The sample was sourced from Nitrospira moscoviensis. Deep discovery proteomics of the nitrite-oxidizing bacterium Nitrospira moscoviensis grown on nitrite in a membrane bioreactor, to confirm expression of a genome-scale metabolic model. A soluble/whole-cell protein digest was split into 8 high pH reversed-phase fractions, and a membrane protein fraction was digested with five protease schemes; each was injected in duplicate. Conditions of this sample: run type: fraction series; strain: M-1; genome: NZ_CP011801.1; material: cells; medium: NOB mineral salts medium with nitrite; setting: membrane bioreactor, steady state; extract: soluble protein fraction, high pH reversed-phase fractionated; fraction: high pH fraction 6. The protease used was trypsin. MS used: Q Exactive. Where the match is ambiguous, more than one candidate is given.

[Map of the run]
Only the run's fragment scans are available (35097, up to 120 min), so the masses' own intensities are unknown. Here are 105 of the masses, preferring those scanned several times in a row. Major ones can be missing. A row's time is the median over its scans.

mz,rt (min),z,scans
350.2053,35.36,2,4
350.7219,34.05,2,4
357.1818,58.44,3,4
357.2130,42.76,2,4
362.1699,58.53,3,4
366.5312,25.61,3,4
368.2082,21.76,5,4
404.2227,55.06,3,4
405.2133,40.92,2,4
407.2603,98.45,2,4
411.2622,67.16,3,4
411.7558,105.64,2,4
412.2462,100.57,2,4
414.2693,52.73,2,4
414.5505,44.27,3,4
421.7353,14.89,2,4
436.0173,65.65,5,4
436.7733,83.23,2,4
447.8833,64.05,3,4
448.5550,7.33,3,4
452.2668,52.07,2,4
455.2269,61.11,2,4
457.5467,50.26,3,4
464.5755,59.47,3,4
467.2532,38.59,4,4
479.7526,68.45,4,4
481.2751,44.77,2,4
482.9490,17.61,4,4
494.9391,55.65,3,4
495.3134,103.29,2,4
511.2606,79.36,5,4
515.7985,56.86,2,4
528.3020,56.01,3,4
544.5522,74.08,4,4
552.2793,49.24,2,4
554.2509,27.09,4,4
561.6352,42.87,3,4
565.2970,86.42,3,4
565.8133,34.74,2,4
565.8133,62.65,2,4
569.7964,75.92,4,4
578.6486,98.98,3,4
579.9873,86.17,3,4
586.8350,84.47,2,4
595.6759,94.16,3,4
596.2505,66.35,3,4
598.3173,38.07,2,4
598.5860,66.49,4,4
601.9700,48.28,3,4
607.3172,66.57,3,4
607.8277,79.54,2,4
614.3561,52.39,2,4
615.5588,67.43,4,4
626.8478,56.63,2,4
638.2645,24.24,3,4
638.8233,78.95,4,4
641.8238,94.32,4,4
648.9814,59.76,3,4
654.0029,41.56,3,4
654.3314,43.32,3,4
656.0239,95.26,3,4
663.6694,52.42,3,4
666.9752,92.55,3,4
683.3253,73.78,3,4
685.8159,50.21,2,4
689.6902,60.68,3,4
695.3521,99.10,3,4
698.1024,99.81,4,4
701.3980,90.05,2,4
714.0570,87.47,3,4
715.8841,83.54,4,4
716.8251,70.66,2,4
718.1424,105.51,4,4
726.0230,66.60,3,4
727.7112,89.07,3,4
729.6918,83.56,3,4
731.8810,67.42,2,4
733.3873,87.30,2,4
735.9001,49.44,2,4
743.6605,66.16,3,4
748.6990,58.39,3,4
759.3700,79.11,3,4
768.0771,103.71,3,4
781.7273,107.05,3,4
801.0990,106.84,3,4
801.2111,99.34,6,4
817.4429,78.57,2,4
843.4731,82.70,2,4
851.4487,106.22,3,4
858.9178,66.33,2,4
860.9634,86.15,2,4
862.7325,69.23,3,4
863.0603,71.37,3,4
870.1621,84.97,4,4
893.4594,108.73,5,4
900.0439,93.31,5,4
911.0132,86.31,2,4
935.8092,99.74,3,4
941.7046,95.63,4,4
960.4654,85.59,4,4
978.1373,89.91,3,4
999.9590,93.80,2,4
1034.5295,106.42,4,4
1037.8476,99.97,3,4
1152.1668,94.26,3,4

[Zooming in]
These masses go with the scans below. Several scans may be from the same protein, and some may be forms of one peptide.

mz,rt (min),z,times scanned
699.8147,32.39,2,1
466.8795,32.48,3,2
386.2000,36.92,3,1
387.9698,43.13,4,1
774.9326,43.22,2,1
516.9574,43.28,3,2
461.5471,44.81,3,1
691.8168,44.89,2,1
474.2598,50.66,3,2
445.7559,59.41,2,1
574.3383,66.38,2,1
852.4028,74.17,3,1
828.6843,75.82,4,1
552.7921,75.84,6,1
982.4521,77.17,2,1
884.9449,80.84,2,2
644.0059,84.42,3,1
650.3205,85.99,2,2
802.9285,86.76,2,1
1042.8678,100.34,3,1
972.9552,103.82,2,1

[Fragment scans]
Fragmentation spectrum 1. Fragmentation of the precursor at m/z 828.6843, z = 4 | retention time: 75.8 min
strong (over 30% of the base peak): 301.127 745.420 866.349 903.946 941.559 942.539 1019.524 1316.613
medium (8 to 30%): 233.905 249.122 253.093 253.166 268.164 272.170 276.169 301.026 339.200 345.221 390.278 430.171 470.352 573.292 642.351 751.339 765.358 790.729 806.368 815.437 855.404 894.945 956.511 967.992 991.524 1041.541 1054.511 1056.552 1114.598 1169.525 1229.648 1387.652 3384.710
Sequence: LRPDYIGFGPIFKPGSKEDHDPVTGIEGLR selected as M+1
Reliability: probable
Protein: Thiamine-phosphate synthase (thiE, A0A0K2GC15)
Interpreted peaks:
mz,ion
345.221,y3
745.420,y7
1056.552,y10
903.946,y17²⁺
967.992,y18²⁺
1041.541,y19²⁺
815.437,b7
1019.524,b9
1229.648,b11
790.729,b21³⁺
894.945,y17-H2O²⁺
253.166,b2-NH3
991.524,a9
253.093,internal DH
268.164,internal GPI
276.169,internal FK

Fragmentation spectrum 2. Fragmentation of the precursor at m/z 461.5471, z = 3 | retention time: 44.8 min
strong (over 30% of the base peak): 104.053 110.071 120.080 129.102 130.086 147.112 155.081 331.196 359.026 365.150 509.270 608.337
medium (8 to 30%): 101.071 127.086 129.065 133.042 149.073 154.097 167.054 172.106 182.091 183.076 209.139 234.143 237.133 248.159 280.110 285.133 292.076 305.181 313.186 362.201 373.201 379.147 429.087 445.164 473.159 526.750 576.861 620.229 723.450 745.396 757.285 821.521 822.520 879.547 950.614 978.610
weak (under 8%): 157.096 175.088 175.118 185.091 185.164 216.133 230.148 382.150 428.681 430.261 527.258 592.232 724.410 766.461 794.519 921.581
Sequence: QAMC(cam)FHVFGGTK
Reliability: confident
Protein: Large ribosomal subunit protein uL14 (rplN, A0A0K2G9V3)
Interpreted peaks:
mz,ion
147.112,y1
248.159,y2
305.181,y3
362.201,y4
509.270,y5
608.337,y6
745.396,y7
373.201,y7²⁺
526.750,y9²⁺
129.102,y1-H2O
130.086,y1-NH3
230.148,y2-H2O
182.091,b2-H2O
183.076,b2-NH3
473.159,b4-H2O
620.229,b5-H2O
757.285,b6-H2O
379.147,b6-H2O²⁺
428.681,b7-H2O²⁺
101.071,a1
172.106,a2
209.139,internal HV-CO
237.133,internal HV
285.133,internal FH
292.076,internal MC(cam)
445.164,internal C(cam)FH
104.053,M immonium
110.071,H immonium
120.080,F immonium
133.042,C(cam) immonium

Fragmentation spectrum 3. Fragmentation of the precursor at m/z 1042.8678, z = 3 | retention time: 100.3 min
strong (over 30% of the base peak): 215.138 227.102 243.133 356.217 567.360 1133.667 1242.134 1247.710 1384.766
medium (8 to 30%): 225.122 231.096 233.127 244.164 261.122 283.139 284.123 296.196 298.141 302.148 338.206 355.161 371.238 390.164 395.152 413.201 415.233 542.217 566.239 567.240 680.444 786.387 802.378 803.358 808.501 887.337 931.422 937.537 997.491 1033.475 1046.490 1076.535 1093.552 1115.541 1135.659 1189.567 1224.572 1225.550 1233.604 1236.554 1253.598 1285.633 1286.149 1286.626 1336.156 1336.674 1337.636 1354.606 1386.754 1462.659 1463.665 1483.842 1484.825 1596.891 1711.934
Sequence: ELLVTSPAEWC(cam)QDLVHNPVEQLPVPVR selected as M+1
Reliability: confident
Protein: YkgJ family cysteine cluster protein (NITMOv2_4417, A0A0K2GJI4)
Interpreted peaks:
mz,ion
371.238,y3
567.360,y5
680.444,y6
808.501,y7
937.537,y8
1133.667,y10
1247.710,y11
1384.766,y12
1483.842,y13
1596.891,y14
1711.934,y15
1093.552,y18²⁺
1242.134,y21²⁺
1285.633,y22²⁺
1336.156,y23²⁺
243.133,b2
356.217,b3
1286.626,b11
1233.604,y21-NH3²⁺
225.122,b2-H2O
338.206,b3-H2O
215.138,a2
296.196,internal VPV
298.141,internal PAE

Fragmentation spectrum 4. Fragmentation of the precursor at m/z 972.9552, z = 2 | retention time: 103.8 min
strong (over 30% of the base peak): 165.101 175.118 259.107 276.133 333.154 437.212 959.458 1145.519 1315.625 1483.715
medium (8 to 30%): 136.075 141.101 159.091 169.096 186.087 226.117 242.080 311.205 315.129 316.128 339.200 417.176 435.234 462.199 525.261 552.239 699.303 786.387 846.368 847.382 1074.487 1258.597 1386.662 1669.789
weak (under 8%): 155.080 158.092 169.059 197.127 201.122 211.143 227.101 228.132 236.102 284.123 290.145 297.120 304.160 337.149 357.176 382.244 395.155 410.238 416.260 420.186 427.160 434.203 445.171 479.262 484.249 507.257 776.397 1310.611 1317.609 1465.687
Sequence: FQGEPAGLADIFFDFDR
Reliability: confident
Protein: Peptidoglycan-associated lipoprotein (pal, A0A0K2GHI1)
Interpreted peaks:
mz,ion
175.118,y1
290.145,y2
437.212,y3
552.239,y4
699.303,y5
846.368,y6
959.458,y7
1074.487,y8
1145.519,y9
1258.597,y10
1315.625,y11
1386.662,y12
1483.715,y13
1669.789,y15
276.133,b2
333.154,b3
462.199,b4
158.092,y1-NH3
420.186,y3-NH3
259.107,b2-NH3
316.128,b3-NH3
445.171,b4-NH3
434.203,a4
141.101,internal PA-CO
169.096,internal PA
186.087,internal QG
226.117,internal PAG
227.101,internal EP
284.123,internal GEP
297.120,internal QGE-H2O
315.129,internal QGE
339.200,internal PAGL
357.176,internal GLAD
410.238,internal PAGLA
525.261,internal PAGLAD

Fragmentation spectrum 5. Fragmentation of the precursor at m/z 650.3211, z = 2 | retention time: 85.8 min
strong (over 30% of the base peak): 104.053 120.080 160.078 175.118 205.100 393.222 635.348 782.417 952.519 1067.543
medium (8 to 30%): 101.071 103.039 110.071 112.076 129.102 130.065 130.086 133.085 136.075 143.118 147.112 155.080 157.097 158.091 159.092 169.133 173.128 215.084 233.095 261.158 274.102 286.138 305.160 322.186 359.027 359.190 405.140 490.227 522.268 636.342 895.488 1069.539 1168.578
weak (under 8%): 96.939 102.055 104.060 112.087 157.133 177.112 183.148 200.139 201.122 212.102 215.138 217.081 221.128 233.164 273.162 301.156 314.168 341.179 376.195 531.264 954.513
Sequence: MTDGLFLEAFR
Reliability: confident
Protein: Isocitrate dehydrogenase [NAD] catalytic subunit 5, mitochondrial (IDH, A0A0K2GFJ5)
Interpreted peaks:
mz,ion
175.118,y1
322.186,y2
393.222,y3
522.268,y4
635.348,y5
782.417,y6
895.488,y7
952.519,y8
1067.543,y9
1168.578,y10
233.095,b2
405.140,b4
158.091,y1-NH3
305.160,y2-NH3
376.195,y3-NH3
215.084,b2-H2O
205.100,a2
217.081,internal TD
233.164,internal LF-CO
261.158,internal LF
274.102,internal TDG
286.138,internal DGL
314.168,internal LEA
102.055,E immonium
104.053,M immonium
112.087,R-NH3 immonium
120.080,F immonium

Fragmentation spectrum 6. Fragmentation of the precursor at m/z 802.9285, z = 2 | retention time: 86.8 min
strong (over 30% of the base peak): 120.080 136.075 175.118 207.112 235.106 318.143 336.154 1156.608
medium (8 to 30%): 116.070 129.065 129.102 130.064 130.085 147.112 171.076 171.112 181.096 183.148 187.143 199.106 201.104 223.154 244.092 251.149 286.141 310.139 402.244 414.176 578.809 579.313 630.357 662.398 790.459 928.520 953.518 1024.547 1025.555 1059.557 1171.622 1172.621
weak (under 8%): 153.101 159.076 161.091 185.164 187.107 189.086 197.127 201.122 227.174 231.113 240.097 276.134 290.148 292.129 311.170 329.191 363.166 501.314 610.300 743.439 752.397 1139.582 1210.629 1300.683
Sequence: SFTLPMGQLEVGGLR
Reliability: probable
Protein: Uncharacterized protein (NITMOv2_1154, A0A0K2G9G9)
Interpreted peaks:
mz,ion
175.118,y1
402.244,y4
501.314,y5
630.357,y6
743.439,y7
928.520,y9
1059.557,y10
1156.608,y11
578.809,y11²⁺
235.106,b2
336.154,b3
1139.582,y11-NH3
318.143,b3-H2O
207.112,a2
171.112,internal GL
286.141,internal EVG
414.176,internal PMGQ
120.080,F immonium
579.313,y11²⁺+i

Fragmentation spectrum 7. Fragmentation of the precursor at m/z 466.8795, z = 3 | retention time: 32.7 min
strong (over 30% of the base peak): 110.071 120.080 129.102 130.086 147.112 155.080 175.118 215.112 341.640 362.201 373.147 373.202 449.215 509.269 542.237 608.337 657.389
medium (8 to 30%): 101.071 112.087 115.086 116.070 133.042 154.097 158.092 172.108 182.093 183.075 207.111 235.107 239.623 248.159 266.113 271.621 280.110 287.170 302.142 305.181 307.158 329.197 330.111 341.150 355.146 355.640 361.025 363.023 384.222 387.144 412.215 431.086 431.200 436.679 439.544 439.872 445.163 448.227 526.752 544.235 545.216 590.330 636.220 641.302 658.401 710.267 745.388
Relative to scan 2, the neutral mass is about 16.00 Da heavier. Shared peaks include that scan's y2, y3, y4, y5, y6, y7, y7²⁺ and y9²⁺.
Sequence: QAM(ox)C(cam)FHVFGGTK
Reliability: confident
Protein: Large ribosomal subunit protein uL14 (rplN, A0A0K2G9V3)
Interpreted peaks:
mz,ion
147.112,y1
248.159,y2
305.181,y3
362.201,y4
509.269,y5
608.337,y6
745.388,y7
373.202,y7²⁺
526.752,y9²⁺
129.102,y1-H2O
130.086,y1-NH3
116.070,y2-NH3²⁺
287.170,y3-H2O
590.330,y6-H2O
182.093,b2-H2O
183.075,b2-NH3
330.111,b3-NH3
636.220,b5-H2O
387.144,b6-H2O²⁺
436.679,b7-H2O²⁺
101.071,a1
172.108,a2
445.163,internal C(cam)FH
110.071,H immonium
120.080,F immonium
133.042,C(cam) immonium

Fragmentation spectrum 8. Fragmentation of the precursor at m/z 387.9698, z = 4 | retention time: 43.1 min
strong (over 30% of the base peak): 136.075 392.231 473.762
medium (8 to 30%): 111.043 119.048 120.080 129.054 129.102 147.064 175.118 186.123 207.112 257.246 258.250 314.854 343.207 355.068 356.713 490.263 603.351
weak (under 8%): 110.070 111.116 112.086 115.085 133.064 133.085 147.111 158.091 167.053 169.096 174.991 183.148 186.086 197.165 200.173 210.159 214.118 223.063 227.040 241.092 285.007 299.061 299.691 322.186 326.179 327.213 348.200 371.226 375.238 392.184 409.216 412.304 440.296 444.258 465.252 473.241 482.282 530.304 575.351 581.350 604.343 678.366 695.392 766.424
Sequence: KVFDLYANVRPAR
Reliability: confident
Protein: Isocitrate dehydrogenase [NAD] catalytic subunit 5, mitochondrial (IDH, A0A0K2GFJ5)
Interpreted peaks:
mz,ion
175.118,y1
343.207,y3
299.691,y5²⁺
356.713,y6²⁺
392.231,y7²⁺
473.762,y8²⁺
530.304,y9²⁺
375.238,b3
490.263,b4
603.351,b5
158.091,y1-NH3
326.179,y3-NH3
482.282,y4-NH3
581.350,y5-NH3
695.392,y6-NH3
348.200,y6-NH3²⁺
465.252,y8-NH3²⁺
210.159,b2-H2O
473.241,b4-NH3
200.173,a2
575.351,a5
169.096,internal PA
186.086,internal AN
186.123,internal NV-CO
214.118,internal NV
112.086,R-NH3 immonium
120.080,F immonium
136.075,Y immonium

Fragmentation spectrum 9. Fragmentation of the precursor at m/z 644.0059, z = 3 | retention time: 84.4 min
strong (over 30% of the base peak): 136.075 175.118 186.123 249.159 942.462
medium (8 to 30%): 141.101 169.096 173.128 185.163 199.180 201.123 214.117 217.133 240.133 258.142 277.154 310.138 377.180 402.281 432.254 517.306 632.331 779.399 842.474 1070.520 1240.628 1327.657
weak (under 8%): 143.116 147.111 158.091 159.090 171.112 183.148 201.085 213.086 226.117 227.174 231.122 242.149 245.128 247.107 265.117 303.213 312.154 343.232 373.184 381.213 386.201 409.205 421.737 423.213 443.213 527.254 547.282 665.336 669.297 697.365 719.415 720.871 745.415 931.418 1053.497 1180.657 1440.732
Sequence: NVYLISGLQYFDDVKR
Reliability: confident
Protein: Uncharacterized protein (NITMOv2_1154, A0A0K2G9G9)
Interpreted peaks:
mz,ion
175.118,y1
303.213,y2
402.281,y3
517.306,y4
632.331,y5
779.399,y6
942.462,y7
1070.520,y8
1240.628,y10
1327.657,y11
1440.732,y12
720.871,y12²⁺
214.117,b2
377.180,b3
158.091,y1-NH3
1053.497,y8-NH3
527.254,y8-NH3²⁺
842.474,b8-H2O
186.123,a2
143.116,internal GL-CO
171.112,internal GL
173.128,internal IS-CO
199.180,internal LI-CO
201.123,internal IS
227.174,internal LI
240.133,internal ISG-H2O
242.149,internal LQ
249.159,internal YL-CO
258.142,internal ISG
277.154,internal YL
386.201,internal SGLQ
136.075,Y immonium

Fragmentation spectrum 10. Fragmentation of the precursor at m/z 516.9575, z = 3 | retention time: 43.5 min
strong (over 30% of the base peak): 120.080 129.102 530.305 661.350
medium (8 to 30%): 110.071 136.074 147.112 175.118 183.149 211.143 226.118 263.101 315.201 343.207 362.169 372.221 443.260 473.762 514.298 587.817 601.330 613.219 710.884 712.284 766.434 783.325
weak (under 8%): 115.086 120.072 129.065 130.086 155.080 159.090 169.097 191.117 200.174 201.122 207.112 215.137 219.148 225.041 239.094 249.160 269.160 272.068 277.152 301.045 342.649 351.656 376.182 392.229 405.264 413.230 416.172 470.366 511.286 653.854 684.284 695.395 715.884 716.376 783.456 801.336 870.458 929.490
The same neutral mass as scan 8, in a different charge state and at about the same time. Shared peaks include that scan's y1, y3, y7²⁺, y8²⁺ and y9²⁺.
Sequence: KVFDLYANVRPAR
Reliability: confident
Protein: Isocitrate dehydrogenase [NAD] catalytic subunit 5, mitochondrial (IDH, A0A0K2GFJ5)
Interpreted peaks:
mz,ion
175.118,y1
343.207,y3
783.456,y7
392.229,y7²⁺
473.762,y8²⁺
530.305,y9²⁺
587.817,y10²⁺
661.350,y11²⁺
710.884,y12²⁺
695.395,y6-NH3
766.434,y7-NH3
929.490,y8-NH3
211.143,b2-NH3
200.174,a2
511.286,prec-NH3³⁺
169.097,internal PA
249.160,internal LY-CO
263.101,internal FD
277.152,internal LY
362.169,internal VFD
376.182,internal FDL
120.080,F immonium
136.074,Y immonium

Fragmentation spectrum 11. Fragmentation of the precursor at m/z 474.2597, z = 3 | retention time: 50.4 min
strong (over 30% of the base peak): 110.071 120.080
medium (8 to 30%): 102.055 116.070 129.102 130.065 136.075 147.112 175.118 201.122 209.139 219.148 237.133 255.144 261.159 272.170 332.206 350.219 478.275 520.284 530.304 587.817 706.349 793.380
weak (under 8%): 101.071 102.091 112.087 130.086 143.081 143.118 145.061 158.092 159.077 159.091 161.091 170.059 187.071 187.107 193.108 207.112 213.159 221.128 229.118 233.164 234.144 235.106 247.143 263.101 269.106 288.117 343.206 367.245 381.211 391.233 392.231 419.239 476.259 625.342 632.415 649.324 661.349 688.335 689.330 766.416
Relative to scan 8, the neutral mass is about 128.09 Da lighter. Shared peaks include that scan's y1, y3, y7²⁺ and y9²⁺. Moved by the same mass: scan 8's b3 to 247.143 (b2 here).
Sequence: VFDLYANVRPAR
Reliability: confident
Protein: Isocitrate dehydrogenase [NAD] catalytic subunit 5, mitochondrial (IDH, A0A0K2GFJ5)
Interpreted peaks:
mz,ion
175.118,y1
343.206,y3
392.231,y7²⁺
530.304,y9²⁺
587.817,y10²⁺
661.349,y11²⁺
247.143,b2
158.092,y1-NH3
219.148,a2
112.087,R-NH3 immonium
120.080,F immonium
136.075,Y immonium
Further peaks fit a co-eluting peptide: HVLQFSGETFPR, 3+, precursor 473.24. Ions: b2 237.133, y2 272.170, b3 350.219, y3 419.239, b4 478.275, y4 520.284, b5 625.342, y5 649.324, y6 706.349, y7 793.380

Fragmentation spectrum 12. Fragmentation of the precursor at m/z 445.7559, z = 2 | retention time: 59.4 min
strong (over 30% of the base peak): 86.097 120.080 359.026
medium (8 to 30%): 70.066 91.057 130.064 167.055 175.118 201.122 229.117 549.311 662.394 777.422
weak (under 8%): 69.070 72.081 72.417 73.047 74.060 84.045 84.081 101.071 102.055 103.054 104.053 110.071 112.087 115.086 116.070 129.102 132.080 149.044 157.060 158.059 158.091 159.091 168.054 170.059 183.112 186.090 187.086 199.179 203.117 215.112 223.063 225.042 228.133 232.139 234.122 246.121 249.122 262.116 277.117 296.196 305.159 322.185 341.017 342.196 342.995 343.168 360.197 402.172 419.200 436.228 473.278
Sequence: IDIINFR
Reliability: possible
Alternatives: LDIINFR (possible)
These differ only by I and L, which have the same mass.
Protein: Isocitrate dehydrogenase [NAD] catalytic subunit 5, mitochondrial (IDH, A0A0K2GFJ5)
Interpreted peaks for the leading candidate:
mz,ion
175.118,y1
322.185,y2
436.228,y3
549.311,y4
662.394,y5
777.422,y6
229.117,b2
342.196,b3
158.091,y1-NH3
305.159,y2-NH3
419.200,y3-NH3
201.122,a2
228.133,internal IN
234.122,internal NF-CO
262.116,internal NF
86.097,L/I immonium
112.087,R-NH3 immonium
120.080,F immonium

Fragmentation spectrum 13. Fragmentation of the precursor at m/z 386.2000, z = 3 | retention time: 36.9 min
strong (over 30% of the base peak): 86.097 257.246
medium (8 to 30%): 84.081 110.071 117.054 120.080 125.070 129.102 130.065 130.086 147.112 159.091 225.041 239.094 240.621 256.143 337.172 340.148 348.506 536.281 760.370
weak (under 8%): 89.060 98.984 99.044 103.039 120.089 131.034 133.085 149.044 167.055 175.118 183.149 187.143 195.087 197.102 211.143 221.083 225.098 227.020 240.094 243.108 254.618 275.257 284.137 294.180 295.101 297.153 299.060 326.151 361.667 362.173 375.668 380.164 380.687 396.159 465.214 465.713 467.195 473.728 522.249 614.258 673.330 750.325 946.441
Sequence: LPWSHGNAFK
Reliability: confident
Protein: Uncharacterized protein (NITMOv2_1154, A0A0K2G9G9)
Interpreted peaks:
mz,ion
147.112,y1
294.180,y2
536.281,y5
673.330,y6
337.172,y6²⁺
760.370,y7
380.687,y7²⁺
946.441,y8
473.728,y8²⁺
522.249,y9²⁺
348.506,y9³⁺
211.143,b2
129.102,y1-H2O
130.086,y1-NH3
465.214,y8-NH3²⁺
183.149,a2
195.087,internal HG
197.102,internal SH-CO
225.098,internal SH
243.108,internal GNA
256.143,internal PW-CO
284.137,internal PW
380.164,internal HGNA
396.159,internal SHGN
84.081,K-NH3 immonium
86.097,L/I immonium
110.071,H immonium
120.080,F immonium
159.091,W immonium

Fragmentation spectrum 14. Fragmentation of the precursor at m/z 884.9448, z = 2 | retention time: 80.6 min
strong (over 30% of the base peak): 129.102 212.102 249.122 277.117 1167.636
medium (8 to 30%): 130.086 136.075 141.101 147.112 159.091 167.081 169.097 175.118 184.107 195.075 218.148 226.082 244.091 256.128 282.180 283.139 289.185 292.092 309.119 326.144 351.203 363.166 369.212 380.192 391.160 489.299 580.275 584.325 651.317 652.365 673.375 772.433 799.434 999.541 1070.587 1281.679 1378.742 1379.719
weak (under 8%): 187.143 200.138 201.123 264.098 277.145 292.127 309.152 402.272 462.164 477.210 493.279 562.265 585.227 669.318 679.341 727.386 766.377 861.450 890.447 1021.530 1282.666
Sequence: FENPNPAISFYSLAAK
Reliability: confident
Protein: Uncharacterized protein (NITMOv2_1154, A0A0K2G9G9)
Interpreted peaks:
mz,ion
147.112,y1
218.148,y2
289.185,y3
402.272,y4
489.299,y5
652.365,y6
799.434,y7
999.541,y9
1070.587,y10
1167.636,y11
584.325,y11²⁺
1281.679,y12
1378.742,y13
277.117,b2
391.160,b3
129.102,y1-H2O
130.086,y1-NH3
200.138,y2-H2O
201.123,y2-NH3
585.227,b5-NH3
249.122,a2
363.166,a3
141.101,internal PA-CO
169.097,internal PA
184.107,internal NP-CO
212.102,internal NP
226.082,internal EN-H2O
244.091,internal EN
282.180,internal PAI
283.139,internal NPA
326.144,internal NPN
369.212,internal PAIS
380.192,internal PNPA
493.279,internal PNPAI
679.341,internal PAISFY
136.075,Y immonium

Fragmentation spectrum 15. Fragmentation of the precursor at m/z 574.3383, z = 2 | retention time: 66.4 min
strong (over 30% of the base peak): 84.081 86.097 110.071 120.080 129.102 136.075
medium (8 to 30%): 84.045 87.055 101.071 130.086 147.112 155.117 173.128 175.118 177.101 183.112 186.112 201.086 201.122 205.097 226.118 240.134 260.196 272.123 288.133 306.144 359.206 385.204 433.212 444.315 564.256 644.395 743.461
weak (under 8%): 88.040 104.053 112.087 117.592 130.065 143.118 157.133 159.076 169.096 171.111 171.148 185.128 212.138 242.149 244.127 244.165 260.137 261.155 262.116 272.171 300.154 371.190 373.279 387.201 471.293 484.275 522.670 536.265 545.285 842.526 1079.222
Sequence: FGTVVAEALLK
Reliability: confident
Protein: Class I SAM-dependent methyltransferase (NITMOv2_0218, A0A0K2G7R4)
Interpreted peaks:
mz,ion
147.112,y1
260.196,y2
373.279,y3
444.315,y4
644.395,y6
743.461,y7
842.526,y8
205.097,b2
306.144,b3
129.102,y1-H2O
130.086,y1-NH3
288.133,b3-H2O
387.201,b4-H2O
177.101,a2
143.118,internal VA-CO
157.133,internal AL-CO
159.076,internal GT
171.111,internal VA
173.128,internal TV-CO
183.112,internal TV-H2O
185.128,internal AL
201.086,internal AE
201.122,internal TV
272.123,internal AEA
300.154,internal VAE
371.190,internal VAEA
385.204,internal AEAL
84.045,E-H2O immonium
84.081,K-NH3 immonium
86.097,L/I immonium
120.080,F immonium

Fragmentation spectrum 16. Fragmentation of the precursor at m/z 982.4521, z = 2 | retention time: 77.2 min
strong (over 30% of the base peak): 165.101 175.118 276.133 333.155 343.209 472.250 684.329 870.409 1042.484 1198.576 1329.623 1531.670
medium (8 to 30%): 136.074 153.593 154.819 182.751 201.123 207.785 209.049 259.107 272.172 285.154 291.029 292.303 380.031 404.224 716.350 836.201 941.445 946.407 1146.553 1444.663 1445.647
Sequence: FQGVSDMGVTAWPDEAPR selected as M+1
Reliability: confident
Protein: Cell shape determination protein CcmA (NITMOv2_4096, A0A0K2GHP5)
Interpreted peaks:
mz,ion
175.118,y1
272.172,y2
343.209,y3
472.250,y4
684.329,y6
870.409,y7
941.445,y8
1042.484,y9
1198.576,y11
1329.623,y12
1444.663,y13
1531.670,y14
276.133,b2
333.155,b3
259.107,b2-NH3
201.123,internal VT
285.154,internal QGV

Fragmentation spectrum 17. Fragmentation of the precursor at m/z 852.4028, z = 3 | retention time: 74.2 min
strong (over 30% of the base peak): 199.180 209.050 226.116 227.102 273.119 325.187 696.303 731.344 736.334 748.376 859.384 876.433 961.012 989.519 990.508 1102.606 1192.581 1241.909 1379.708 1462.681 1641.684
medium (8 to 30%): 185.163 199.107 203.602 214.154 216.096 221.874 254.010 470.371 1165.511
Sequence: QSPSGPEAFGSMGGYLIQGQEMKR
Reliability: probable
Protein: Uncharacterized protein (NITMOv2_1154, A0A0K2G9G9)
Interpreted peaks:
mz,ion
748.376,y6
876.433,y7
989.519,y8
1102.606,y9
1379.708,y12
216.096,b2
731.344,y6-NH3

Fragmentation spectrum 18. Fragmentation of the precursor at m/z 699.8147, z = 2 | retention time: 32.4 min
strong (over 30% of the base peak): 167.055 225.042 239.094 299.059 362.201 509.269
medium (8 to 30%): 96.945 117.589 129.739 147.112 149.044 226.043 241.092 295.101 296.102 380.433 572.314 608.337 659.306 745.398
The same neutral mass as scan 7, at another charge and at about the same time. Recurring here: that scan's y1, y4, y5, y6 and y7.
Sequence: QAM(ox)C(cam)FHVFGGTK
Reliability: probable
Protein: Large ribosomal subunit protein uL14 (rplN, A0A0K2G9V3)
Interpreted peaks:
mz,ion
147.112,y1
362.201,y4
509.269,y5
608.337,y6
745.398,y7

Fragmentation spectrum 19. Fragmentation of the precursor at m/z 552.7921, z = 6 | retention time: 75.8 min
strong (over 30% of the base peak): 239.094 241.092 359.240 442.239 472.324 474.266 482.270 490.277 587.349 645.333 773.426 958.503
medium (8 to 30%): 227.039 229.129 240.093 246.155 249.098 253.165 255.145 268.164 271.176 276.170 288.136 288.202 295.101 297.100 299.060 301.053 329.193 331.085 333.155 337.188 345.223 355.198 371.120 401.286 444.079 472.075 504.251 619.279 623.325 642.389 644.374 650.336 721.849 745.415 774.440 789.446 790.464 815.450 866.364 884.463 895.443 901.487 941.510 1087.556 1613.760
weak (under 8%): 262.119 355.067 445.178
Sequence: LRPDYIGFGPIFKPGSKEDHDPVTGIEGLR selected as M+1
Reliability: probable
Protein: Thiamine-phosphate synthase (thiE, A0A0K2GC15)
Interpreted peaks:
mz,ion
288.202,y2
345.223,y3
474.266,y4
587.349,y5
644.374,y6
745.415,y7
482.270,b4
645.333,b5
271.176,y2-NH3
895.443,y17-NH3²⁺
253.165,b2-NH3
262.119,internal GFG
268.164,internal GPI
355.198,internal PVTG

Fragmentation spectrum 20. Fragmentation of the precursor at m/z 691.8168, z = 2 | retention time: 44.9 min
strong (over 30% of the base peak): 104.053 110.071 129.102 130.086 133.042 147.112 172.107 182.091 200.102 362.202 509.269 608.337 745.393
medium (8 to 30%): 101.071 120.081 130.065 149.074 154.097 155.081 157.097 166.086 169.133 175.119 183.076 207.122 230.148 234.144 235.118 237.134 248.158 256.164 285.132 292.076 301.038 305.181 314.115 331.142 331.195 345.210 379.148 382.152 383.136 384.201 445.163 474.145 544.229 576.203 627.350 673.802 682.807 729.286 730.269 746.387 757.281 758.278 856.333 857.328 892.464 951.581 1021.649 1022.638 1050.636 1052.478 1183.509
Same neutral mass as scan 2, at another charge and at about the same time. The peaks in common include scan 2's y1, y2, y3, y4, y5, y6 and y7.
Sequence: QAMC(cam)FHVFGGTK
Reliability: confident
Protein: Large ribosomal subunit protein uL14 (rplN, A0A0K2G9V3)
Interpreted peaks:
mz,ion
147.112,y1
248.158,y2
305.181,y3
362.202,y4
509.269,y5
608.337,y6
745.393,y7
892.464,y8
200.102,b2
331.142,b3
129.102,y1-H2O
130.086,y1-NH3
230.148,y2-H2O
182.091,b2-H2O
183.076,b2-NH3
314.115,b3-NH3
474.145,b4-NH3
757.281,b6-H2O
758.278,b6-NH3
379.148,b6-H2O²⁺
101.071,a1
172.107,a2
682.807,prec-H2O²⁺
237.134,internal HV
285.132,internal FH
292.076,internal MC(cam)
384.201,internal FHV
445.163,internal C(cam)FH
544.229,internal C(cam)FHV
576.203,internal MC(cam)FH
104.053,M immonium
110.071,H immonium
120.081,F immonium
133.042,C(cam) immonium

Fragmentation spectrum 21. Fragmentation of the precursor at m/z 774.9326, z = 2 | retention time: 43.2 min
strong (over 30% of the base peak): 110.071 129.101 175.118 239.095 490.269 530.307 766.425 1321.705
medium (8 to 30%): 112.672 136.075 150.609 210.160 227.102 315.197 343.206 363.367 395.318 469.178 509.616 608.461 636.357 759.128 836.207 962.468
The same neutral mass as scan 10, at another charge and at about the same time. The peaks in common include that scan's y1, y3 and y9²⁺.
Sequence: KVFDLYANVRPAR
Reliability: probable
Protein: Isocitrate dehydrogenase [NAD] catalytic subunit 5, mitochondrial (IDH, A0A0K2GFJ5)
Interpreted peaks:
mz,ion
175.118,y1
343.206,y3
530.307,y9²⁺
1321.705,y11
490.269,b4
766.425,b6
210.160,b2-H2O
136.075,Y immonium

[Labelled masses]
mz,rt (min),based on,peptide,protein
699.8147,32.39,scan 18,QAM(ox)C(cam)FHVFGGTK,rplN
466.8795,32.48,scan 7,QAM(ox)C(cam)FHVFGGTK,rplN
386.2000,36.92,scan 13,LPWSHGNAFK,Uncharacterized protein (A0A0K2G9G9)
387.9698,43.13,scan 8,KVFDLYANVRPAR,IDH
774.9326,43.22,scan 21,KVFDLYANVRPAR,IDH
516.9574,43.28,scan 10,KVFDLYANVRPAR,IDH
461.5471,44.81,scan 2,QAMC(cam)FHVFGGTK,rplN
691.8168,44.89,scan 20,QAMC(cam)FHVFGGTK,rplN
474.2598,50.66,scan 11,VFDLYANVRPAR,IDH
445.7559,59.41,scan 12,IDIINFR (I or L uncertain),IDH
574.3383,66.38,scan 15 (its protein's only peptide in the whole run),FGTVVAEALLK,Class I SAM-dependent methyltransferase (A0A0K2G7R4) (rests on one peptide)
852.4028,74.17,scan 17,QSPSGPEAFGSMGGYLIQGQEMKR,Uncharacterized protein (A0A0K2G9G9)
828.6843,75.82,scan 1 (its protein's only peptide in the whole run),LRPDYIGFGPIFKPGSKEDHDPVTGIEGLR selected as M+1,thiE (rests on one peptide)
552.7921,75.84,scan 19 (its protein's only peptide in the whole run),LRPDYIGFGPIFKPGSKEDHDPVTGIEGLR selected as M+1,thiE (rests on one peptide)
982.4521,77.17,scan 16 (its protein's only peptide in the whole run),FQGVSDMGVTAWPDEAPR selected as M+1,Cell shape determination protein CcmA (A0A0K2GHP5) (rests on one peptide)
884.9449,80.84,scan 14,FENPNPAISFYSLAAK,Uncharacterized protein (A0A0K2G9G9)
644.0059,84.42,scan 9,NVYLISGLQYFDDVKR,Uncharacterized protein (A0A0K2G9G9)
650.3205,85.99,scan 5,MTDGLFLEAFR,IDH
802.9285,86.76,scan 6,SFTLPMGQLEVGGLR,Uncharacterized protein (A0A0K2G9G9)
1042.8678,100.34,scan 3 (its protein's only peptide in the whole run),ELLVTSPAEWC(cam)QDLVHNPVEQLPVPVR selected as M+1,YkgJ family cysteine cluster protein (A0A0K2GJI4) (rests on one peptide)
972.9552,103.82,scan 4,FQGEPAGLADIFFDFDR,pal

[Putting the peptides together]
- Scans 5, 8, 10, 11, 12 and 21: 4 peptides of Isocitrate dehydrogenase [NAD] catalytic subunit 5, mitochondrial (IDH, A0A0K2GFJ5). These scans cover residues 88-100, 112-118 and 178-188 of its 337 residues.
- Scans 6, 9, 13, 14 and 17: 5 peptides of Uncharacterized protein (NITMOv2_1154, A0A0K2G9G9). These scans cover residues 189-204, 206-220, 228-243, 274-283 and 296-319 of its 364 residues.